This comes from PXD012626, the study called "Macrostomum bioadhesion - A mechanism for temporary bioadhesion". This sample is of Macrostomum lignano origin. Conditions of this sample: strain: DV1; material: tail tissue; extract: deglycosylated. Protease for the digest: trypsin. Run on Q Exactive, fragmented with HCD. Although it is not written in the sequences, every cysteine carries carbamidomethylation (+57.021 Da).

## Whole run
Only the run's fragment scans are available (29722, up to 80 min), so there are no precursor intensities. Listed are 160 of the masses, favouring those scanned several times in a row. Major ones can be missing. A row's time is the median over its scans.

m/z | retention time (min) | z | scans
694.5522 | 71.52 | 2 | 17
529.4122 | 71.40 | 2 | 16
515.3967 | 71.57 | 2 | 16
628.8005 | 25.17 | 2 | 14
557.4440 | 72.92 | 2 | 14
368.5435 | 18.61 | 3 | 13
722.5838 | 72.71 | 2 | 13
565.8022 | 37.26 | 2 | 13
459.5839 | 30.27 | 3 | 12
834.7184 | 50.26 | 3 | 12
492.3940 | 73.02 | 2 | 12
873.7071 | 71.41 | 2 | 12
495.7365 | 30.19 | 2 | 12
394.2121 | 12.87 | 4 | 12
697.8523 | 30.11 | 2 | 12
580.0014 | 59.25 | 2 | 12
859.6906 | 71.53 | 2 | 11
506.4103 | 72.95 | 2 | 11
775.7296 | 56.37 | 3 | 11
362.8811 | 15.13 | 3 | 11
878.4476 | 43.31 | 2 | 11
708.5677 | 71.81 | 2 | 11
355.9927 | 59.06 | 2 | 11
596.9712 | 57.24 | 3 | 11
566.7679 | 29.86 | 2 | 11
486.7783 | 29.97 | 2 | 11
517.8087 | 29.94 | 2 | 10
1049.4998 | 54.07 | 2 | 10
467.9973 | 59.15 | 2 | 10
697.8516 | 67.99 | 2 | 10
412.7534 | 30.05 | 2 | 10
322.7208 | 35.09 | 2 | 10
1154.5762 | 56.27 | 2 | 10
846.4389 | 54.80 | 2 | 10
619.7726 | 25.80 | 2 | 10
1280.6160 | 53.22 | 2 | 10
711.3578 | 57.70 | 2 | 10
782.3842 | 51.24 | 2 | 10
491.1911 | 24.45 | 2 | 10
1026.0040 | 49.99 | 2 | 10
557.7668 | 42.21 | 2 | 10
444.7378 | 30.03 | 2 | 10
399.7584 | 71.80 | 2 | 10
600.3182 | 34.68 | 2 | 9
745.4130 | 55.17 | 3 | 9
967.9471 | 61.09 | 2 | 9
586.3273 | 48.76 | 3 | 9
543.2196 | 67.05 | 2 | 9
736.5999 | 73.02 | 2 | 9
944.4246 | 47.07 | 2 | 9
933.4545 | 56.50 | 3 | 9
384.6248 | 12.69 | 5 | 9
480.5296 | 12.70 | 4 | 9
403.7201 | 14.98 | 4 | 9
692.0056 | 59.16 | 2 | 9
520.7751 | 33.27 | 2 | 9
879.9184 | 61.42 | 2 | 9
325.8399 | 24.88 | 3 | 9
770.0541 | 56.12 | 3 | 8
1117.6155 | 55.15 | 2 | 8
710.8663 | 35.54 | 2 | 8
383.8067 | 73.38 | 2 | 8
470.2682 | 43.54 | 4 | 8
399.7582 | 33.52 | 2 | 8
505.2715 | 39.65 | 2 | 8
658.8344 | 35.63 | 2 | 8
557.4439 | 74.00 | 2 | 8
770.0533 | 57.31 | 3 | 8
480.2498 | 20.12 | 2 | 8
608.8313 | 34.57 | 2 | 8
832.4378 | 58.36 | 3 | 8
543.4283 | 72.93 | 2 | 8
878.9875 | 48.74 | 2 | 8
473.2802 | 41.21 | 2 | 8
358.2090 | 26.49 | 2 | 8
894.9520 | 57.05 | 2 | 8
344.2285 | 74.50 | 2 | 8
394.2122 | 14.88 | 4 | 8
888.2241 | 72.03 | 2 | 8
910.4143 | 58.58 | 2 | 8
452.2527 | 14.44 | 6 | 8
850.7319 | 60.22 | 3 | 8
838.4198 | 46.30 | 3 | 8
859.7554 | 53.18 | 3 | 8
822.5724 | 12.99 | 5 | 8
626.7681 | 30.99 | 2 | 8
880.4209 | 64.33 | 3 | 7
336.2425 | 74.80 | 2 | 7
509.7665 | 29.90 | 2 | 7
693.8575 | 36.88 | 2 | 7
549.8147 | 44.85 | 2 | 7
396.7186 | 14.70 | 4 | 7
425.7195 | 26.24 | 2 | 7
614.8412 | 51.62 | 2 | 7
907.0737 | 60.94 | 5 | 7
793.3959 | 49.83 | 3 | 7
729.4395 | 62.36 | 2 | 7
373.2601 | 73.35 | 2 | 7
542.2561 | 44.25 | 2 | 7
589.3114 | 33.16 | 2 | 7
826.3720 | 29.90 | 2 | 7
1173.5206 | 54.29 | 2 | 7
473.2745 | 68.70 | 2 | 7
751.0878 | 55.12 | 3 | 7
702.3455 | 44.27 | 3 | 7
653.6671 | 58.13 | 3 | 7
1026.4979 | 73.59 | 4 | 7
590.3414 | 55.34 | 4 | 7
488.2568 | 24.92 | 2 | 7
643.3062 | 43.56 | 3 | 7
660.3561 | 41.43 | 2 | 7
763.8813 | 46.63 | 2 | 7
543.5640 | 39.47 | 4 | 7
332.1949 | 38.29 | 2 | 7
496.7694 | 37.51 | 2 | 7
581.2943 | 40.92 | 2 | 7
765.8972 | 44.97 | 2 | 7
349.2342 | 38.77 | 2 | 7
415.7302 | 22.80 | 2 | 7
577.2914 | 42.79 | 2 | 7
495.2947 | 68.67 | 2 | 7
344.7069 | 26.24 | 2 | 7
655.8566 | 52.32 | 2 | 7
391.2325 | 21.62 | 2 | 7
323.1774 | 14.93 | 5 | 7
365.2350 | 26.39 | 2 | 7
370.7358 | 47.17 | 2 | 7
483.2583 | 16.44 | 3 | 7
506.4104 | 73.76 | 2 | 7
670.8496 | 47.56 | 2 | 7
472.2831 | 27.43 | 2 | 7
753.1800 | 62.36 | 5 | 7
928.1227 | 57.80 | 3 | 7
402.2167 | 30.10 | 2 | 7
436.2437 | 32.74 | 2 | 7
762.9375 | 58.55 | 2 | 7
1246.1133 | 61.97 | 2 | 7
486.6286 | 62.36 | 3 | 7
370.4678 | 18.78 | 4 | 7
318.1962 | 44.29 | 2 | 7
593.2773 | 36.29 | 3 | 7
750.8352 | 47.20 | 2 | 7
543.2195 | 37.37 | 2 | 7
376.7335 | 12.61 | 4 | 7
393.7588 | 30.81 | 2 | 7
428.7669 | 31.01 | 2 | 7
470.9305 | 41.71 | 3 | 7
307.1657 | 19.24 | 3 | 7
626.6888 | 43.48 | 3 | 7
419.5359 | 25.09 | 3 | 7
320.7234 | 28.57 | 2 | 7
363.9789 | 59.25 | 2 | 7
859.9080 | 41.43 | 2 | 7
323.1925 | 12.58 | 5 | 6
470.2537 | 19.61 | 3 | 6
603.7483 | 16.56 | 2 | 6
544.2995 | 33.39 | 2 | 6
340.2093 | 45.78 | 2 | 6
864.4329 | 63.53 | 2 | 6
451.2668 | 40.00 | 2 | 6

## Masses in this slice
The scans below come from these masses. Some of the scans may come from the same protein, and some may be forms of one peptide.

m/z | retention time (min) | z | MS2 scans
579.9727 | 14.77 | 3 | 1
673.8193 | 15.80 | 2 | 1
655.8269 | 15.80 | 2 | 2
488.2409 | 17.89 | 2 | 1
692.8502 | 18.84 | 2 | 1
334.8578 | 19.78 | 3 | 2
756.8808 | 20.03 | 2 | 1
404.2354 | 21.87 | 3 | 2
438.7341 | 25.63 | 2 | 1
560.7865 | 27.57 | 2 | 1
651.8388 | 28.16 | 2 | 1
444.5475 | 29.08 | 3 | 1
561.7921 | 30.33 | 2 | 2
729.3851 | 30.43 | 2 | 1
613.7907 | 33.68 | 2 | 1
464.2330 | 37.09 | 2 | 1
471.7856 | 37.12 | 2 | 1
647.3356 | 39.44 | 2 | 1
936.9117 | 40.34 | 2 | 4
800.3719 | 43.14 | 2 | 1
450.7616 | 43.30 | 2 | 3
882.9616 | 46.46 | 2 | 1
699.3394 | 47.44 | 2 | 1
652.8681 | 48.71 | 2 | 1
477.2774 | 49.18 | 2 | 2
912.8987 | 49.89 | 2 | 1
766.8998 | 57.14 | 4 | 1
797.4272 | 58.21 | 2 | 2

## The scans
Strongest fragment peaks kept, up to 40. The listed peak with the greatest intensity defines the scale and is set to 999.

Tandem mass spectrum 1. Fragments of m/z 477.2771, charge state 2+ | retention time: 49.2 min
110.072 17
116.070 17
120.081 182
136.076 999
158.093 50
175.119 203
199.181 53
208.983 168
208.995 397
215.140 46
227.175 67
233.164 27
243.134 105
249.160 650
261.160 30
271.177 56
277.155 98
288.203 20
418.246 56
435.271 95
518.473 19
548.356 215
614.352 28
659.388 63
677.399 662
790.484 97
Fragment matches:
* 120.081 = imm F
* 136.076 = imm Y
* 158.093 = y1-NH3
* 175.119 = y1
* 215.140 = internal IE-CO
* 233.164 = internal IF-CO
* 243.134 = internal IE
* 249.160 = a2
* 261.160 = internal IF
* 271.177 = y2-NH3
* 277.155 = b2
* 288.203 = y2
* 418.246 = y3-NH3
* 435.271 = y3
* 548.356 = y4
* 659.388 = y5-H2O
* 677.399 = y5
* 790.484 = y6
What it could be:
#1 YIEIFLR	almost certain
Protein: RRM domain-containing protein (A0A1I8HIH0)

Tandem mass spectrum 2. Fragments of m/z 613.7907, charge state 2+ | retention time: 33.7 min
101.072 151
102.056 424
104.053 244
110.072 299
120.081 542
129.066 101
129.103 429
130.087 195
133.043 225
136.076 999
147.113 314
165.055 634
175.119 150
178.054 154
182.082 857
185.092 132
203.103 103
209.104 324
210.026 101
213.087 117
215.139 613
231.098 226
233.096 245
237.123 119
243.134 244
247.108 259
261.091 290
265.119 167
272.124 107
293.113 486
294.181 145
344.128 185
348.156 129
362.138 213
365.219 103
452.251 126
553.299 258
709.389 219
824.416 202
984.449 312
Fragment matches:
* 102.056 = imm E
* 120.081 = imm F
* 129.103 = y1-H2O
* 130.087 = y1-NH3
* 133.043 = imm C(cam)
* 147.113 = y1
* 215.139 = a2
* 243.134 = b2
* 272.124 = internal DGV
* 294.181 = y2
* 365.219 = y3
* 452.251 = y4
* 553.299 = y5
* 709.389 = y7
* 824.416 = y8
* 984.449 = y9
What it could be:
#1 LECDGVTSAFK	almost certain
Protein: LTD domain-containing protein (BOX15_Mlig000490g2, A0A267EIU1)

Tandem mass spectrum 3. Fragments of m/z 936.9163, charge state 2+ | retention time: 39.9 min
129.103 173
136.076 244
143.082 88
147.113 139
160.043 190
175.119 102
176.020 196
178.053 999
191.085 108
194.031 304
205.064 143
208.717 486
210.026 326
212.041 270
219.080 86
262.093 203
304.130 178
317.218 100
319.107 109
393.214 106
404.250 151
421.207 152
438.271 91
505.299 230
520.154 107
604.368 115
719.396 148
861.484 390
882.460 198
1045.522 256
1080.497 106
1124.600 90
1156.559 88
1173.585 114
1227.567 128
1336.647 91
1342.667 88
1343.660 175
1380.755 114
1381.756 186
Fragment matches:
* 129.103 = y1-H2O
* 136.076 = imm Y
* 147.113 = y1
* 191.085 = a2
* 219.080 = b2
* 317.218 = y3
* 404.250 = y4
* 505.299 = y5
* 520.154 = b5-NH3
* 604.368 = y6
What it could be:
#1 SMM[+15.9949]GNYQYYNVTSGIK as its M+1 isotope	more likely than not
Protein: Protein virilizer (A0A1I8G339), if the peptide is right

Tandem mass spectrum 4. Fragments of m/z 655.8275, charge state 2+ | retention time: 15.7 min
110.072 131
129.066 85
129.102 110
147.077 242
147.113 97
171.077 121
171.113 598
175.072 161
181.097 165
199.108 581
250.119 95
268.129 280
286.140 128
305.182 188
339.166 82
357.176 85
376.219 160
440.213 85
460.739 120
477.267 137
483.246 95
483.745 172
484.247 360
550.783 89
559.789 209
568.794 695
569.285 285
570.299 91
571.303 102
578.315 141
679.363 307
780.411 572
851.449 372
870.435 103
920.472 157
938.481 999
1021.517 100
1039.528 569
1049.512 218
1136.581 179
Fragment matches:
* 129.066 = internal AG
* 129.102 = y1-H2O
* 147.077 = a2
* 147.113 = y1
* 171.113 = internal PT-CO
* 175.072 = b2
* 181.097 = internal PT-H2O
* 199.108 = internal PT
* 268.129 = internal SPT-H2O
* 286.140 = internal SPT
* 305.182 = y3
* 357.176 = internal PTSA
* 376.219 = y4
* 460.739 = y10-H2O++
* 477.267 = y5
* 559.789 = y12-H2O++
* 568.794 = y12++
* 578.315 = y6
* 679.363 = y7
* 780.411 = y8
* 851.449 = y9
* 920.472 = y10-H2O
* 938.481 = y10
* 1021.517 = y11-H2O
* 1039.528 = y11
* 1136.581 = y12
What it could be:
#1 SSPTSATTTTAGTK	almost certain
Protein: Uncharacterized protein (BOX15_Mlig034179g1, A0A267DG52)

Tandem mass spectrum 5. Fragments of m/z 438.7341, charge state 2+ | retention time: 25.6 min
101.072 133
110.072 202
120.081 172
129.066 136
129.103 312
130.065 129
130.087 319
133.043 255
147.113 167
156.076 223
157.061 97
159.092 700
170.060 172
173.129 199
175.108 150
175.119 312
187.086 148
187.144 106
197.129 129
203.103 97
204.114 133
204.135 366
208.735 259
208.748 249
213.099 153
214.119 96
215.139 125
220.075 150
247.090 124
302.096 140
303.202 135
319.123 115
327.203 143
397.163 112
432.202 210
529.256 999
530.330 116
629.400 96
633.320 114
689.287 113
Fragment matches:
* 129.103 = y1-H2O
* 130.087 = y1-NH3
* 133.043 = a1
* 147.113 = y1
* 204.135 = y2
* 220.075 = a2
* 303.202 = y3
* 530.330 = y5
* 629.400 = y6
What it could be:
#1 CSVNLVGK	almost certain
Protein: LIM zinc-binding domain-containing protein (BOX15_Mlig020858g2, A0A267FY90)

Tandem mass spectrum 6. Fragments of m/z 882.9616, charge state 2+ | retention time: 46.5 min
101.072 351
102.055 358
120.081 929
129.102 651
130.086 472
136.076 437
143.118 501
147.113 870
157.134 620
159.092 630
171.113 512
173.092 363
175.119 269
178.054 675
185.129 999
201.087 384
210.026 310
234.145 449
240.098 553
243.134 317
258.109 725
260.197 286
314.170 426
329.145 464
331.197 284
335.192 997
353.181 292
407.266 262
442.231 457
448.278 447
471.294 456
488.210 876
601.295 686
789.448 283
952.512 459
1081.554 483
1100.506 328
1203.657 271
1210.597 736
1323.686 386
Fragment matches:
* 101.072 = imm Q
* 102.055 = imm E
* 129.102 = y1-H2O
* 130.086 = y1-NH3
* 136.076 = imm Y
* 147.113 = y1
* 157.134 = a2
* 173.092 = internal AE-CO
* 185.129 = b2
* 201.087 = internal AE
* 234.145 = y2
* 240.098 = internal EQ-H2O
* 243.134 = internal LE
* 258.109 = internal EQ
* 314.170 = b3
* 329.145 = internal AEQ
* 335.192 = y3
* 442.231 = b4
* 448.278 = y4
* 789.448 = y7
* 952.512 = y8
* 1081.554 = y9
* 1210.597 = y10
* 1323.686 = y11
What it could be:
#1 LAEQLEEYNNLLTSK	highly likely
Protein: LTD domain-containing protein (BOX15_Mlig000490g2, A0A267EIU1)

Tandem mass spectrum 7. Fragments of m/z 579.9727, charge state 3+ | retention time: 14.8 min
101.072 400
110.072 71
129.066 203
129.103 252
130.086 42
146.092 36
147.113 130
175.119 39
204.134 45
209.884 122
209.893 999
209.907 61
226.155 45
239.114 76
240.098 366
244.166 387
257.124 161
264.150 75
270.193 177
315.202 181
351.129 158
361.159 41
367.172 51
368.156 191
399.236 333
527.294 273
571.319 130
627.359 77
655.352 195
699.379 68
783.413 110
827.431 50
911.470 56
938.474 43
Fragment matches:
* 101.072 = imm Q
* 129.103 = y1-H2O
* 130.086 = y1-NH3
* 147.113 = y1
* 226.155 = y2-H2O
* 244.166 = y2
* 264.150 = b4++
* 270.193 = b2
* 315.202 = y3
* 399.236 = b3
* 527.294 = b4
* 571.319 = y5
* 627.359 = a5
* 655.352 = b5
* 699.379 = y6
* 783.413 = b6
* 827.431 = y7
* 911.470 = b7
* 938.474 = y8-NH3
What it could be:
#1 RLEQQQQQQQQAPK	almost certain
Protein: Uncharacterized protein (BOX15_Mlig001881g4, A0A267ESI3)

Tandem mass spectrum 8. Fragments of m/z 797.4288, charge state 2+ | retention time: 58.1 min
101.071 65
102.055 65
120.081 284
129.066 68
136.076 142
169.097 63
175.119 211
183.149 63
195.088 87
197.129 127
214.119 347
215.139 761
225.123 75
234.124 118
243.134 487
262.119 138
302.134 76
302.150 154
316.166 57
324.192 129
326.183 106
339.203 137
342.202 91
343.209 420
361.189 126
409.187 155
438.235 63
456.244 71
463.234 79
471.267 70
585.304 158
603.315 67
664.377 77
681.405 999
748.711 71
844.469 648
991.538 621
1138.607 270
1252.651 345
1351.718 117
Fragment matches:
* 101.071 = imm Q
* 102.055 = a1
* 120.081 = imm F
* 136.076 = imm Y
* 169.097 = internal PA
* 175.119 = y1
* 214.119 = internal VN
* 215.139 = a2
* 225.123 = b2-H2O
* 234.124 = internal NF-CO
* 243.134 = b2
* 262.119 = internal NF
* 324.192 = b3-H2O
* 326.183 = y3-NH3
* 339.203 = internal PLQ
* 342.202 = b3
* 343.209 = y3
* 361.189 = internal VNF
* 409.187 = internal NFF
* 438.235 = b4-H2O
* 456.244 = b4
* 471.267 = y4
* 585.304 = b5-H2O
* 603.315 = b5
* 664.377 = y6-NH3
* 681.405 = y6
* 844.469 = y7
* 991.538 = y8
* 1138.607 = y9
* 1252.651 = y10
* 1351.718 = y11
What it could be:
#1 EIVNFFYPLQPAR	almost certain
Protein: RRM domain-containing protein (A0A1I8HIH0)

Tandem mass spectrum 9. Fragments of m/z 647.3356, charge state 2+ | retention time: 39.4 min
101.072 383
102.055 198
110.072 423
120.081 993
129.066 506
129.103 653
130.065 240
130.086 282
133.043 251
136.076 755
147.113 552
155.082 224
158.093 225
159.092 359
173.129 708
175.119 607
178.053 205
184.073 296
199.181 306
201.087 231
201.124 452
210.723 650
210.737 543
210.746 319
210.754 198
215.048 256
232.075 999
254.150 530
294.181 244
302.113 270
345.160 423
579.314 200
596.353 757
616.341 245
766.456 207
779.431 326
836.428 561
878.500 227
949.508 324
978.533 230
Fragment matches:
* 120.081 = imm F
* 129.103 = y1-H2O
* 130.086 = y1-NH3
* 133.043 = imm C(cam)
* 147.113 = y1
* 232.075 = b2
* 294.181 = y2
* 345.160 = b3
* 836.428 = y8
* 949.508 = y9
What it could be:
#1 ACLIGANNSVFK	highly likely
Protein: UDENN domain-containing protein (A0A1I8J9R3)

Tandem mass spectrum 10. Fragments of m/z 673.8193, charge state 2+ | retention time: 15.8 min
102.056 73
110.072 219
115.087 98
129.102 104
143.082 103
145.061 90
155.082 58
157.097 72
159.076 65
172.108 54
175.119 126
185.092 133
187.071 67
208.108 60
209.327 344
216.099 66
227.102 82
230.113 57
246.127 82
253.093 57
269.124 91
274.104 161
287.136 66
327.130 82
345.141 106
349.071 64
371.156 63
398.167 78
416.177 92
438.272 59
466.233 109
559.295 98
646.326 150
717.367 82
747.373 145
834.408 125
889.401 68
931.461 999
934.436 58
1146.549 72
Fragment matches:
* 102.056 = imm E
* 115.087 = a2
* 143.082 = b2
* 145.061 = internal SG
* 157.097 = internal PS-CO
* 159.076 = internal AS
* 175.119 = y1
* 185.092 = internal PS
* 187.071 = internal GE
* 216.099 = internal ASG
* 227.102 = internal EP
* 230.113 = b3
* 269.124 = b4-H2O
* 274.104 = internal SGE
* 287.136 = b4
* 345.141 = internal ASGE
* 371.156 = internal SGEP
* 398.167 = b5-H2O
* 416.177 = b5
* 466.233 = y11++
* 559.295 = y7
* 646.326 = y8
* 747.373 = y9
* 834.408 = y10
* 931.461 = y11
What it could be:
#1 AASGEPSTSGGAAGAR	almost certain
Protein: LTD domain-containing protein (BOX15_Mlig000490g2, A0A267EIU1)

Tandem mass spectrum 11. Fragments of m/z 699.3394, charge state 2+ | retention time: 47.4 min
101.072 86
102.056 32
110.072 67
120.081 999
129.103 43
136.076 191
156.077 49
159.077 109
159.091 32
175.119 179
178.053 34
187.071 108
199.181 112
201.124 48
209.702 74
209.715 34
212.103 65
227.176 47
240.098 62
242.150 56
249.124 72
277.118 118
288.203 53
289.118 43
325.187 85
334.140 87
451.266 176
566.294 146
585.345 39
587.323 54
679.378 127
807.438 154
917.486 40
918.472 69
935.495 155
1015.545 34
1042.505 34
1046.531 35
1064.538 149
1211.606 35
Fragment matches:
* 101.072 = imm Q
* 102.056 = imm E
* 120.081 = imm F
* 136.076 = imm Y
* 159.077 = a2
* 175.119 = y1
* 187.071 = b2
* 242.150 = internal QL
* 249.124 = internal FE-CO
* 277.118 = internal FE
* 288.203 = y2
* 334.140 = b3
* 451.266 = y3
* 566.294 = y4
* 679.378 = y5
* 807.438 = y6
* 917.486 = y7-H2O
* 918.472 = y7-NH3
* 935.495 = y7
* 1046.531 = y8-H2O
* 1064.538 = y8
* 1211.606 = y9
What it could be:
#1 DAFEQQLDYLR	almost certain
Protein: LTD domain-containing protein (BOX15_Mlig000490g2, A0A267EIU1)

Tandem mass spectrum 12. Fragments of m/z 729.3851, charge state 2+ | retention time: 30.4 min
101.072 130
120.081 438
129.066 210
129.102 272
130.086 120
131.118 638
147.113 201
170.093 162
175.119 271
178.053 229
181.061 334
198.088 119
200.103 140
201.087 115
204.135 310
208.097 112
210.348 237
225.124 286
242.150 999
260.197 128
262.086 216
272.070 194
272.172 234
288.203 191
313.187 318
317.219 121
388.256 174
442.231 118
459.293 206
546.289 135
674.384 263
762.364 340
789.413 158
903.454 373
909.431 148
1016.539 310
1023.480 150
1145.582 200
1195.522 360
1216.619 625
Fragment matches:
* 101.072 = imm Q
* 129.102 = y1-H2O
* 130.086 = y1-NH3
* 147.113 = y1
* 200.103 = internal QA
* 201.087 = internal AE
* 225.124 = b2-NH3
* 242.150 = b2
* 260.197 = y2
* 313.187 = b3
* 388.256 = y3
* 442.231 = b4
* 459.293 = y4
* 674.384 = y6
* 789.413 = y7
* 903.454 = y8
* 1016.539 = y9
* 1145.582 = y10
* 1216.619 = y11
What it could be:
#1 LQAELNDSQAQLK	almost certain
Protein: LTD domain-containing protein (BOX15_Mlig000490g2, A0A267EIU1)

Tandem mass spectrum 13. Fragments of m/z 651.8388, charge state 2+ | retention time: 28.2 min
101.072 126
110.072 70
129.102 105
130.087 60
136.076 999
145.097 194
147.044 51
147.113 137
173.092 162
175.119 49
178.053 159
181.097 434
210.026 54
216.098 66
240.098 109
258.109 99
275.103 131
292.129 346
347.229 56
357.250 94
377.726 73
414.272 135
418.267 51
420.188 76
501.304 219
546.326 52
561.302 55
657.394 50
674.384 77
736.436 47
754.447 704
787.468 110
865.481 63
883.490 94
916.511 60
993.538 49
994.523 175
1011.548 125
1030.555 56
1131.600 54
Fragment matches: -
What it could be: no reliable match
Several fragments fit a peptide of similar m/z: TATNELQQASLK [z=2] - y1 147.113, b2 173.092, y3 347.229, y4 418.267, y5 546.326, y6 674.384, y7 787.468, y8 916.511, y9 1030.555, y10 1131.600

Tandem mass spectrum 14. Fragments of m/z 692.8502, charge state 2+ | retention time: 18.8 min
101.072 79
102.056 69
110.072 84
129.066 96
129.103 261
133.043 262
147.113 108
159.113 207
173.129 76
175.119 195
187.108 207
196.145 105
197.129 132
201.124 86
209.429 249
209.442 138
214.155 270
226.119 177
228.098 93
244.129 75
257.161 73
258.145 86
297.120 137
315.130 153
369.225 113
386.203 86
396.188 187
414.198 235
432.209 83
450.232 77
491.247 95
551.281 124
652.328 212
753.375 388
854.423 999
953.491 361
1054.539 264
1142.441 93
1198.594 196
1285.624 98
Fragment matches:
* 159.113 = a2
* 173.129 = internal TV-CO
* 175.119 = y1
* 187.108 = b2
* 201.124 = internal TV
* 226.119 = b3-H2O
* 244.129 = b3
* 414.198 = b5-H2O
* 432.209 = b5
* 450.232 = y4
* 551.281 = y5
* 652.328 = y6
* 753.375 = y7
* 854.423 = y8
* 953.491 = y9
* 1054.539 = y10
* 1198.594 = y12
* 1285.624 = y13
What it could be:
#1 VSGSTVTTTTTSSR	almost certain
Protein: LTD domain-containing protein (BOX15_Mlig000490g2, A0A267EIU1)

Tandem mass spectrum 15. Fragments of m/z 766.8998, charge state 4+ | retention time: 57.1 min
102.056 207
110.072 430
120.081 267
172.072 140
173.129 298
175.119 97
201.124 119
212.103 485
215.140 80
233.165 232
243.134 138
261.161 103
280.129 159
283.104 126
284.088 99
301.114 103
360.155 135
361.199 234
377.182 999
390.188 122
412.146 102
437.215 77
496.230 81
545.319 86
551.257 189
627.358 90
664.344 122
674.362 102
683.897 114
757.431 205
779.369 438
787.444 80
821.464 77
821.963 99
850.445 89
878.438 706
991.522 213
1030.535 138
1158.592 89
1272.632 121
Fragment matches: -
What it could be: none found

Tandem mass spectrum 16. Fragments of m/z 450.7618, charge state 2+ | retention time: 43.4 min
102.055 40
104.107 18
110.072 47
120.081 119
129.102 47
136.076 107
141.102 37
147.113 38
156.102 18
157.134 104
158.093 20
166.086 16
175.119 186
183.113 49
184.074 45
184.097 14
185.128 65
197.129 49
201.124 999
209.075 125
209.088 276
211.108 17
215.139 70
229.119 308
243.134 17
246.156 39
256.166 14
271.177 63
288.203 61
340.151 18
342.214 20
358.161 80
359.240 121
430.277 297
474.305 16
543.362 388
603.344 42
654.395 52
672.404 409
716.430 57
Fragment matches:
* 102.055 = imm E
* 157.134 = internal LA-CO
* 158.093 = y1-NH3
* 175.119 = y1
* 185.128 = internal LA
* 201.124 = a2
* 211.108 = b2-H2O
* 215.139 = internal LE-CO
* 229.119 = b2
* 243.134 = internal LE
* 256.166 = internal LAA
* 271.177 = y2-NH3
* 288.203 = y2
* 340.151 = b3-H2O
* 342.214 = y3-NH3
* 358.161 = b3
* 359.240 = y3
* 430.277 = y4
* 543.362 = y5
* 654.395 = y6-H2O
* 672.404 = y6
What it could be:
#1 DLELAALR	almost certain
Protein: Large ribosomal subunit protein eL28 (BOX15_Mlig017654g1, A0A267FQU9)

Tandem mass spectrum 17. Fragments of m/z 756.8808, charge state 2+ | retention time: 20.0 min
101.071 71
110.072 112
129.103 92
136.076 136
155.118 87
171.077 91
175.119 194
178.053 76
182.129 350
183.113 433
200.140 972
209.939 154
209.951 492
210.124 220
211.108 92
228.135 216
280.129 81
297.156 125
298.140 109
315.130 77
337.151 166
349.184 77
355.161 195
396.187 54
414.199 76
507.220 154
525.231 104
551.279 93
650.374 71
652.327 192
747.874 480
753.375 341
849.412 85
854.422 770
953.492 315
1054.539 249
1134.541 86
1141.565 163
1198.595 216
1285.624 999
Relative to scan 14, the neutral mass is about 128.06 Da heavier. Recurring here: scan 14's y5, y6, y7, y8, y9, y10, y12 and y13.
Fragment matches:
* 101.071 = a1
* 175.119 = y1
* 200.140 = a2
* 210.124 = b2-H2O
* 211.108 = b2-NH3
* 228.135 = b2
* 297.156 = b3-H2O
* 298.140 = b3-NH3
* 349.184 = y3
* 355.161 = b4-NH3
* 551.279 = y5
* 652.327 = y6
* 747.874 = precursor-H2O++
* 753.375 = y7
* 854.422 = y8
* 953.492 = y9
* 1054.539 = y10
* 1141.565 = y11
* 1198.595 = y12
* 1285.624 = y13
What it could be:
#1 QVSGSTVTTTTTSSR	almost certain
Protein: LTD domain-containing protein (BOX15_Mlig000490g2, A0A267EIU1)

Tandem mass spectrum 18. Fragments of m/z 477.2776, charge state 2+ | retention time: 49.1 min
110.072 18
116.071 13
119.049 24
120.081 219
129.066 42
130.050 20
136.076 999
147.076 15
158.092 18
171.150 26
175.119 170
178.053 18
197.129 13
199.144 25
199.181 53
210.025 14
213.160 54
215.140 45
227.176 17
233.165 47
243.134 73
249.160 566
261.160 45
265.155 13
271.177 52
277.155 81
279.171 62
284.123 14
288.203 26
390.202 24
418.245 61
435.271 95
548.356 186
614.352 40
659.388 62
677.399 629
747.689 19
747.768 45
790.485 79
The same precursor as scan 1 and at about the same time. Shared peaks include that scan's b2, y1, y2, y3, y4, y5 and y6.
Fragment matches:
* 120.081 = imm F
* 136.076 = imm Y
* 158.092 = y1-NH3
* 175.119 = y1
* 215.140 = internal IE-CO
* 233.165 = internal IF-CO
* 243.134 = internal IE
* 249.160 = a2
* 261.160 = internal IF
* 271.177 = y2-NH3
* 277.155 = b2
* 288.203 = y2
* 390.202 = internal EIF
* 418.245 = y3-NH3
* 435.271 = y3
* 548.356 = y4
* 659.388 = y5-H2O
* 677.399 = y5
* 790.485 = y6
What it could be:
#1 YIEIFLR	almost certain
Protein: RRM domain-containing protein (A0A1I8HIH0)

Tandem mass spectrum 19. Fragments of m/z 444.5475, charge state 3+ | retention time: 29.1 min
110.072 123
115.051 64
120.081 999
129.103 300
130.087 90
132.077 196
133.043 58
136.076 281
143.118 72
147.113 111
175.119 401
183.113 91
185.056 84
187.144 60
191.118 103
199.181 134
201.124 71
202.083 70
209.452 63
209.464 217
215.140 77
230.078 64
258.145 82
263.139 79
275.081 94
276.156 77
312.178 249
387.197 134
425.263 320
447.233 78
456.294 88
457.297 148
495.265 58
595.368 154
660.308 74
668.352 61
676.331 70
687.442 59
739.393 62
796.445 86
Fragment matches:
* 110.072 = imm H
* 120.081 = imm F
* 133.043 = imm C(cam)
* 175.119 = y1
* 202.083 = internal NS
* 275.081 = b2
* 312.178 = y2
* 425.263 = y3
* 447.233 = y8-NH3++
* 595.368 = y5
* 796.445 = y7
What it could be:
#1 NCFNSNGLIHR	almost certain
Protein: Large ribosomal subunit protein eL28 (BOX15_Mlig017654g1, A0A267FQU9)

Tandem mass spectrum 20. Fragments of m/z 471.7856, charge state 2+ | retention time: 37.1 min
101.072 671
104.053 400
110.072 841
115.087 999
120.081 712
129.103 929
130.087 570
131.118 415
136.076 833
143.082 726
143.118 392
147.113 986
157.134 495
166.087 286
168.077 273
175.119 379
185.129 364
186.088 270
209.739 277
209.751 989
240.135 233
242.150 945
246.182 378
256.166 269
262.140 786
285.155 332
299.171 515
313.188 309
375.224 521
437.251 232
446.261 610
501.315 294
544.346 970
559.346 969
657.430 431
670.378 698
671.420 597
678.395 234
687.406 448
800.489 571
Fragment matches:
* 101.072 = imm Q
* 115.087 = a2
* 129.103 = y1-H2O
* 130.087 = y1-NH3
* 143.082 = b2
* 147.113 = y1
* 256.166 = b3
* 262.140 = y2
* 313.188 = internal ALQ
* 375.224 = y3
* 446.261 = y4
* 559.346 = y5
* 670.378 = y6-NH3
* 687.406 = y6
* 800.489 = y7
What it could be:
#1 AALQLALDK	almost certain
Protein: LTD domain-containing protein (BOX15_Mlig000490g2, A0A267EIU1)

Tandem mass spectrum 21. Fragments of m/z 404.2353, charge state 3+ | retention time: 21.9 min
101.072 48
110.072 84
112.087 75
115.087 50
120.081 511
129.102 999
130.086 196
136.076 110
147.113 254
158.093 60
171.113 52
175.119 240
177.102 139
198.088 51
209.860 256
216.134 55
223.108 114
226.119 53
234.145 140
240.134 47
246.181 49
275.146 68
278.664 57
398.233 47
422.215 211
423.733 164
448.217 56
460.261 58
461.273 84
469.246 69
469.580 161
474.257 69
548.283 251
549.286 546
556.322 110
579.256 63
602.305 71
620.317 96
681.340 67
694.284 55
Fragment matches:
* 101.072 = a1
* 112.087 = imm R-NH3
* 129.102 = y1-H2O
* 130.086 = y1-NH3
* 147.113 = y1
* 158.093 = a2
* 246.181 = y2
* 398.233 = precursor-H2O+++
* 422.215 = b4-NH3
* 423.733 = b8-H2O++
* 461.273 = y4
* 474.257 = b9-H2O++
* 620.317 = b6-NH3
What it could be:
#1 QGPRPTLNTVK	highly likely
Protein: Large ribosomal subunit protein eL28 (BOX15_Mlig017654g1, A0A267FQU9)

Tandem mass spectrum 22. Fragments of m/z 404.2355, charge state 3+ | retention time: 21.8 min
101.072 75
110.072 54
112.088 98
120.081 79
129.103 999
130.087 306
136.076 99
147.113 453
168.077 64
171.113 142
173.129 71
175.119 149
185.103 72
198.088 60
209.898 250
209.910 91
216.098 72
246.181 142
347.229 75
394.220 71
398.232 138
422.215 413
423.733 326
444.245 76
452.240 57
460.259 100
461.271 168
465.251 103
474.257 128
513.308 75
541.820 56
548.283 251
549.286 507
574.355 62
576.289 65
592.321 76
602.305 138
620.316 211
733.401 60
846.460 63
The same precursor as scan 21 and at about the same time. Recurring here: scan 21's y1, y2 and y4.
Fragment matches:
* 101.072 = a1
* 112.088 = imm R-NH3
* 129.103 = y1-H2O
* 130.087 = y1-NH3
* 147.113 = y1
* 168.077 = b2-H2O
* 198.088 = internal NT-H2O
* 216.098 = internal NT
* 246.181 = y2
* 347.229 = y3
* 398.232 = precursor-H2O+++
* 422.215 = b4-NH3
* 423.733 = b8-H2O++
* 444.245 = y4-NH3
* 461.271 = y4
* 474.257 = b9-H2O++
* 513.308 = y9++
* 541.820 = y10++
* 574.355 = y5
* 620.316 = b6-NH3
* 733.401 = b7-NH3
* 846.460 = b8-H2O
What it could be:
#1 QGPRPTLNTVK	almost certain
Protein: Large ribosomal subunit protein eL28 (BOX15_Mlig017654g1, A0A267FQU9)

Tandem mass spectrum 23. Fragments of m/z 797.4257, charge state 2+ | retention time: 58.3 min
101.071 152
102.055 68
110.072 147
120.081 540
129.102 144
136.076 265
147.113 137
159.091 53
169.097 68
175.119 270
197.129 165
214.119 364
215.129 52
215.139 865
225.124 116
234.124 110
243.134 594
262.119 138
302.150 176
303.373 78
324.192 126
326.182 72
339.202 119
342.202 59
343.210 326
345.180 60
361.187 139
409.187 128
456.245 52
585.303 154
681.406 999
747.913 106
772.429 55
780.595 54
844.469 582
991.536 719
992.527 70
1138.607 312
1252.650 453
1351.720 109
The same precursor as scan 8 and at about the same time. The peaks in common include that scan's y1, y3, y6, y7, y8, y9, y10 and y11.
Fragment matches:
* 101.071 = imm Q
* 102.055 = a1
* 120.081 = imm F
* 136.076 = imm Y
* 169.097 = internal PA
* 175.119 = y1
* 214.119 = internal VN
* 215.139 = a2
* 225.124 = b2-H2O
* 234.124 = internal NF-CO
* 243.134 = b2
* 262.119 = internal NF
* 324.192 = b3-H2O
* 326.182 = y3-NH3
* 339.202 = internal PLQ
* 342.202 = b3
* 343.210 = y3
* 361.187 = internal VNF
* 409.187 = internal NFF
* 456.245 = b4
* 585.303 = b5-H2O
* 681.406 = y6
* 844.469 = y7
* 991.536 = y8
* 1138.607 = y9
* 1252.650 = y10
* 1351.720 = y11
What it could be:
#1 EIVNFFYPLQPAR	almost certain
Protein: RRM domain-containing protein (A0A1I8HIH0)

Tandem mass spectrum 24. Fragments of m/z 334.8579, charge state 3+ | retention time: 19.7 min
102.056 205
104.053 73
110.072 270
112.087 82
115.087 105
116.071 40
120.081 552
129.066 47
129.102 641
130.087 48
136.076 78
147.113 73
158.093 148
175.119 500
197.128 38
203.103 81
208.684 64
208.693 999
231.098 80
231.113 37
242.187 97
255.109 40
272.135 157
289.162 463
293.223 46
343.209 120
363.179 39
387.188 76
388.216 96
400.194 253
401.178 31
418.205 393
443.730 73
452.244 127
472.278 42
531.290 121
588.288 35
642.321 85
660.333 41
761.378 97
Fragment matches:
* 102.056 = imm E
* 112.087 = imm R-NH3
* 158.093 = y1-NH3
* 175.119 = y1
* 242.187 = b2
* 272.135 = y2-NH3
* 289.162 = y2
* 400.194 = y3-H2O
* 401.178 = y3-NH3
* 418.205 = y3
* 472.278 = b4
* 531.290 = y4
* 642.321 = y5-H2O
* 660.333 = y5
* 761.378 = y6
What it could be:
#1 LKTELENR	almost certain
Protein: LTD domain-containing protein (BOX15_Mlig000490g2, A0A267EIU1)

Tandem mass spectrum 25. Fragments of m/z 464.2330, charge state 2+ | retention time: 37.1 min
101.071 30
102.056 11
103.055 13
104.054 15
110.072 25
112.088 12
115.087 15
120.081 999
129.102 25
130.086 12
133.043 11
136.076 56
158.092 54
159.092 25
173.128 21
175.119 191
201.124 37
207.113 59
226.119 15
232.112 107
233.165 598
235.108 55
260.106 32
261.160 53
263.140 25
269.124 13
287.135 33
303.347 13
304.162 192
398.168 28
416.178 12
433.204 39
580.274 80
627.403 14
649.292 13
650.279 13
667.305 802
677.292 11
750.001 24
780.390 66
Fragment matches:
* 102.056 = imm E
* 112.088 = imm R-NH3
* 120.081 = imm F
* 158.092 = y1-NH3
* 173.128 = internal IS-CO
* 175.119 = y1
* 201.124 = internal IS
* 207.113 = internal SF-CO
* 233.165 = a2
* 235.108 = internal SF
* 261.160 = b2
* 287.135 = y2-NH3
* 304.162 = y2
* 416.178 = y3-NH3
* 433.204 = y3
* 580.274 = y4
* 649.292 = y5-H2O
* 650.279 = y5-NH3
* 667.305 = y5
* 780.390 = y6
What it could be:
#1 FISFEER	almost certain
Protein: LIM zinc-binding domain-containing protein (BOX15_Mlig020858g2, A0A267FY90)

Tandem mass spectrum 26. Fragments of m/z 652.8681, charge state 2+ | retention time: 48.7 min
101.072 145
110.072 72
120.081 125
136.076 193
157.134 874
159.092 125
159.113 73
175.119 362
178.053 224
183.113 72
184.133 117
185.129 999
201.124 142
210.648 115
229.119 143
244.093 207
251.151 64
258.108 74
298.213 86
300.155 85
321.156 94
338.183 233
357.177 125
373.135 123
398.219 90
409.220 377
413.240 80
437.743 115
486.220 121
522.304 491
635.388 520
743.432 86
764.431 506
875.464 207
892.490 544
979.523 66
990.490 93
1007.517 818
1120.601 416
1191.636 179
Fragment matches:
* 101.072 = imm Q
* 136.076 = imm Y
* 157.134 = a2
* 175.119 = y1
* 185.129 = b2
* 201.124 = internal LD-CO
* 229.119 = internal LD
* 244.093 = internal DQ
* 258.108 = internal QE
* 298.213 = b3
* 300.155 = internal ALD
* 321.156 = y2-NH3
* 338.183 = y2
* 357.177 = internal LDQ
* 373.135 = internal DQE
* 409.220 = y3
* 413.240 = b4
* 437.743 = y7-H2O++
* 486.220 = internal LDQE
* 522.304 = y4
* 635.388 = y5
* 764.431 = y6
* 875.464 = y7-NH3
* 892.490 = y7
* 990.490 = y8-NH3
* 1007.517 = y8
* 1120.601 = y9
* 1191.636 = y10
What it could be:
#1 LALDQEILAYR	almost certain
Protein: LTD domain-containing protein (BOX15_Mlig000490g2, A0A267EIU1)

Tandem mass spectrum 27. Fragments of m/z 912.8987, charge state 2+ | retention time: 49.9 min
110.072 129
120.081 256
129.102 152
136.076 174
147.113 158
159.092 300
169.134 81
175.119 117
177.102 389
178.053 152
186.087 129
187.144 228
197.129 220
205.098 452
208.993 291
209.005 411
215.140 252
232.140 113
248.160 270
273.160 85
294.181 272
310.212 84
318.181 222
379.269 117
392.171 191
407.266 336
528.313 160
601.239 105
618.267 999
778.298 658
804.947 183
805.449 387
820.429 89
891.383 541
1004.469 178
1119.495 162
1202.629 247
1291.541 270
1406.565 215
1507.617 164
Fragment matches:
* 120.081 = imm F
* 175.119 = y1
* 177.102 = a2
* 187.144 = internal LT-CO
* 197.129 = internal LT-H2O
* 205.098 = b2
* 215.140 = internal LT
* 232.140 = y2
* 318.181 = b3
* 392.171 = y3
* 601.239 = y5-NH3
* 618.267 = y5
* 778.298 = y6
* 891.383 = y7
* 1004.469 = y8
* 1119.495 = y9
* 1291.541 = y11
* 1406.565 = y12
* 1507.617 = y13
What it could be:
#1 GFLTDGDDILCPECGR	almost certain
Protein: LIM zinc-binding domain-containing protein (BOX15_Mlig020858g2, A0A267FY90)

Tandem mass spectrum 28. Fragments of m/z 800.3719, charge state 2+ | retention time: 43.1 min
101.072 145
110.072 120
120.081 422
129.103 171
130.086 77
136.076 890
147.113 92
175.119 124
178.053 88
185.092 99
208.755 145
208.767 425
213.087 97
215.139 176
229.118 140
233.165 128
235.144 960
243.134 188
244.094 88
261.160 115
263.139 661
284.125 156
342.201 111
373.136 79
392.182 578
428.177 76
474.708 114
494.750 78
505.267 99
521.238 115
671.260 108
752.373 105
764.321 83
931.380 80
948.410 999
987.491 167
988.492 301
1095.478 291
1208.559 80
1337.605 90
Fragment matches:
* 120.081 = imm F
* 129.103 = y1-H2O
* 130.086 = y1-NH3
* 136.076 = imm Y
* 147.113 = y1
* 185.092 = internal PS
* 215.139 = internal EL-CO
* 229.118 = internal VE
* 233.165 = internal LF-CO
* 235.144 = a2
* 243.134 = internal EL
* 244.094 = internal NE
* 261.160 = internal LF
* 263.139 = b2
* 342.201 = internal VEL
* 373.136 = internal ENE
* 392.182 = b3
* 428.177 = internal PSNE
* 474.708 = y8++
* 505.267 = b4
* 521.238 = y4
* 671.260 = internal PSNENE
* 764.321 = y6
* 931.380 = y8-NH3
* 948.410 = y8
* 1095.478 = y9
* 1208.559 = y10
* 1337.605 = y11
What it could be:
#1 YVELFPSNENEMK	almost certain
Protein: RRM domain-containing protein (A0A1I8HIH0)

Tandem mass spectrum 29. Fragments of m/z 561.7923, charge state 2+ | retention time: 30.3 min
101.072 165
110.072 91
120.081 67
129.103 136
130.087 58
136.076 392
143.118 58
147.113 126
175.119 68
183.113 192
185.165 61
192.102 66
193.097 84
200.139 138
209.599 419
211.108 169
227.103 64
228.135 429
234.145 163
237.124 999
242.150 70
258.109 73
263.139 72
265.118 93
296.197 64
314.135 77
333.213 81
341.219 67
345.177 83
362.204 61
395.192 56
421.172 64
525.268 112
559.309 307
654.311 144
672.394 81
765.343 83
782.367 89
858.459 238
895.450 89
Fragment matches:
* 129.103 = y1-H2O
* 130.087 = y1-NH3
* 136.076 = imm Y
* 147.113 = y1
* 237.124 = a2
* 265.118 = b2
* 314.135 = internal PES
* 333.213 = y3
* 559.309 = y5
* 672.394 = y6
* 858.459 = y8
What it could be:
#1 TYGEIPESVK	more likely than not
Protein: Eukaryotic translation initiation factor 4C (A0A1I8HGH2), if the peptide is right

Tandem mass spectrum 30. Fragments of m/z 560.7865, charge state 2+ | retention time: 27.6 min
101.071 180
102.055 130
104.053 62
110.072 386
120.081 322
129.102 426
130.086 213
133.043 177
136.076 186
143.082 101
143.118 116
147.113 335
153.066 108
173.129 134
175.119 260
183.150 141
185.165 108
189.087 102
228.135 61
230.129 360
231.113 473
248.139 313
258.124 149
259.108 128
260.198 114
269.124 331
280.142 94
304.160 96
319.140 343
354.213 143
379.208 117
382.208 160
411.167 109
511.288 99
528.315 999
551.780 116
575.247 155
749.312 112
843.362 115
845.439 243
Fragment matches:
* 101.071 = a1
* 102.055 = imm E
* 120.081 = imm F
* 129.102 = y1-H2O
* 130.086 = y1-NH3
* 147.113 = y1
* 189.087 = internal ST
* 228.135 = internal NL
* 248.139 = a2
* 258.124 = b2-H2O
* 259.108 = b2-NH3
* 260.198 = y2
* 269.124 = internal PGN
* 382.208 = internal PGNL
* 511.288 = y5-NH3
* 528.315 = y5
* 551.780 = precursor-H2O++
* 575.247 = b5-H2O
* 843.362 = b8-H2O
* 845.439 = y8
What it could be:
#1 QFSTEPGNLK	highly likely
Protein: Large ribosomal subunit protein eL28 (BOX15_Mlig017654g1, A0A267FQU9)

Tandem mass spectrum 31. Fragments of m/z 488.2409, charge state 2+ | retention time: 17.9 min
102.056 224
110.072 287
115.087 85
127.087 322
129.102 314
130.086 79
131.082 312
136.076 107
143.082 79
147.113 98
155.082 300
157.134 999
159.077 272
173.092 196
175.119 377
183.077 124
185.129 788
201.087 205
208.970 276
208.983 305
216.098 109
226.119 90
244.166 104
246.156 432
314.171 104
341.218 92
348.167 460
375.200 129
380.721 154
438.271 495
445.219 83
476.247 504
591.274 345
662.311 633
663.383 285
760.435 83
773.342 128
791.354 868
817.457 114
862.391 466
Fragment matches:
* 102.056 = imm E
* 157.134 = a2
* 173.092 = internal AE-CO
* 175.119 = y1
* 183.077 = internal AE-H2O
* 185.129 = b2
* 201.087 = internal AE
* 246.156 = y2
* 314.171 = b3
* 375.200 = y3
* 476.247 = y4
* 591.274 = y5
* 662.311 = y6
* 773.342 = y7-H2O
* 791.354 = y7
* 862.391 = y8
What it could be:
#1 LAEADTEAR	almost certain
Protein: LTD domain-containing protein (BOX15_Mlig000490g2, A0A267EIU1)

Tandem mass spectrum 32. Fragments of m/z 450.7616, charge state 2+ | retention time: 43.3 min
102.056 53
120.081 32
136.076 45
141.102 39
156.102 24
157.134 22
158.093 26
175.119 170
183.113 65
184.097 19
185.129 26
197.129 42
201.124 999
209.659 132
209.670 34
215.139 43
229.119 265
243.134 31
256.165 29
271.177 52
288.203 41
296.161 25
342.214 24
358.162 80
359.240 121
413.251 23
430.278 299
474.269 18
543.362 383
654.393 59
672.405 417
Same precursor as scan 16 and at about the same time. The peaks in common include that scan's b2, b3, y1, y2, y3, y4, y5 and y6.
Fragment matches:
* 102.056 = imm E
* 157.134 = internal LA-CO
* 158.093 = y1-NH3
* 175.119 = y1
* 185.129 = internal LA
* 201.124 = a2
* 215.139 = internal LE-CO
* 229.119 = b2
* 243.134 = internal LE
* 256.165 = internal LAA
* 271.177 = y2-NH3
* 288.203 = y2
* 342.214 = y3-NH3
* 358.162 = b3
* 359.240 = y3
* 413.251 = y4-NH3
* 430.278 = y4
* 543.362 = y5
* 654.393 = y6-H2O
* 672.405 = y6
What it could be:
#1 DLELAALR	almost certain
Protein: Large ribosomal subunit protein eL28 (BOX15_Mlig017654g1, A0A267FQU9)

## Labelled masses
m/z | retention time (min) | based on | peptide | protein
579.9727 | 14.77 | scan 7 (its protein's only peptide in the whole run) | RLEQQQQQQQQAPK | Uncharacterized protein (A0A267ESI3) (rests on one peptide)
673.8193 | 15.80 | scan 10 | AASGEPSTSGGAAGAR | LTD domain-containing protein (A0A267EIU1)
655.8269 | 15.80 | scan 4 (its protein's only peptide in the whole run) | SSPTSATTTTAGTK | Uncharacterized protein (A0A267DG52) (rests on one peptide)
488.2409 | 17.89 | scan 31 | LAEADTEAR | LTD domain-containing protein (A0A267EIU1)
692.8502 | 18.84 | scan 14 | VSGSTVTTTTTSSR | LTD domain-containing protein (A0A267EIU1)
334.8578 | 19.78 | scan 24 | LKTELENR | LTD domain-containing protein (A0A267EIU1)
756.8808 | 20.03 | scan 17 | QVSGSTVTTTTTSSR | LTD domain-containing protein (A0A267EIU1)
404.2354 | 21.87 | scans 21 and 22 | QGPRPTLNTVK | Large ribosomal subunit protein eL28 (A0A267FQU9)
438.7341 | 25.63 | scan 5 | CSVNLVGK | LIM zinc-binding domain-containing protein (A0A267FY90)
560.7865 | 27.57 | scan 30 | QFSTEPGNLK | Large ribosomal subunit protein eL28 (A0A267FQU9)
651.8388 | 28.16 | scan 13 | unlabelled | -
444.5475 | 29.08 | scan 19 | NCFNSNGLIHR | Large ribosomal subunit protein eL28 (A0A267FQU9)
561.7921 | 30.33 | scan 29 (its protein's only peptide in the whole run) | TYGEIPESVK (uncertain) | Eukaryotic translation initiation factor 4C (A0A1I8HGH2), if the peptide is right (rests on one peptide)
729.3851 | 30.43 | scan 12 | LQAELNDSQAQLK | LTD domain-containing protein (A0A267EIU1)
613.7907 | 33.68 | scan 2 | LECDGVTSAFK | LTD domain-containing protein (A0A267EIU1)
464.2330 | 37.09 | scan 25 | FISFEER | LIM zinc-binding domain-containing protein (A0A267FY90)
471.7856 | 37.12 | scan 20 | AALQLALDK | LTD domain-containing protein (A0A267EIU1)
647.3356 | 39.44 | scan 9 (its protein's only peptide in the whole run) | ACLIGANNSVFK | UDENN domain-containing protein (A0A1I8J9R3) (rests on one peptide)
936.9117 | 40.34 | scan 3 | SMM[+15.9949]GNYQYYNVTSGIK as its M+1 isotope (uncertain) | Protein virilizer (A0A1I8G339), if the peptide is right
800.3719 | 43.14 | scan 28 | YVELFPSNENEMK | RRM domain-containing protein (A0A1I8HIH0)
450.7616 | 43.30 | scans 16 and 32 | DLELAALR | Large ribosomal subunit protein eL28 (A0A267FQU9)
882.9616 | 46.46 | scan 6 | LAEQLEEYNNLLTSK | LTD domain-containing protein (A0A267EIU1)
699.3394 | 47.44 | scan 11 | DAFEQQLDYLR | LTD domain-containing protein (A0A267EIU1)
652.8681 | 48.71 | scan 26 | LALDQEILAYR | LTD domain-containing protein (A0A267EIU1)
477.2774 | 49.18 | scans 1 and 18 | YIEIFLR | RRM domain-containing protein (A0A1I8HIH0)
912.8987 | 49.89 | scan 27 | GFLTDGDDILCPECGR | LIM zinc-binding domain-containing protein (A0A267FY90)
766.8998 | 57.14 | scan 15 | unlabelled | -
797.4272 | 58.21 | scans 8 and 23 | EIVNFFYPLQPAR | RRM domain-containing protein (A0A1I8HIH0)

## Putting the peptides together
- Scans 1, 8, 18, 23 and 28: 3 peptides of RRM domain-containing protein (A0A1I8HIH0). These scans cover residues 81-93, 451-463 and 503-509 of its 510 residues.
- Scans 2, 6, 10, 11, 12, 14, 17, 20, 24, 26 and 31: 11 peptides of LTD domain-containing protein (BOX15_Mlig000490g2, A0A267EIU1). These scans cover residues 46-60, 75-90, 173-181, 210-218, 265-277, 289-296, 431-441, 451-476 and 568-578 of its 668 residues.
- Scans 5, 25 and 27: 3 peptides of LIM zinc-binding domain-containing protein (BOX15_Mlig020858g2, A0A267FY90). These scans cover residues 237-243 and 255-278 of its 278 residues.
- Scans 16, 19, 21, 22, 30 and 32: 4 peptides of Large ribosomal subunit protein eL28 (BOX15_Mlig017654g1, A0A267FQU9). These scans cover residues 27-36, 39-49, 88-98 and 109-116 of its 131 residues.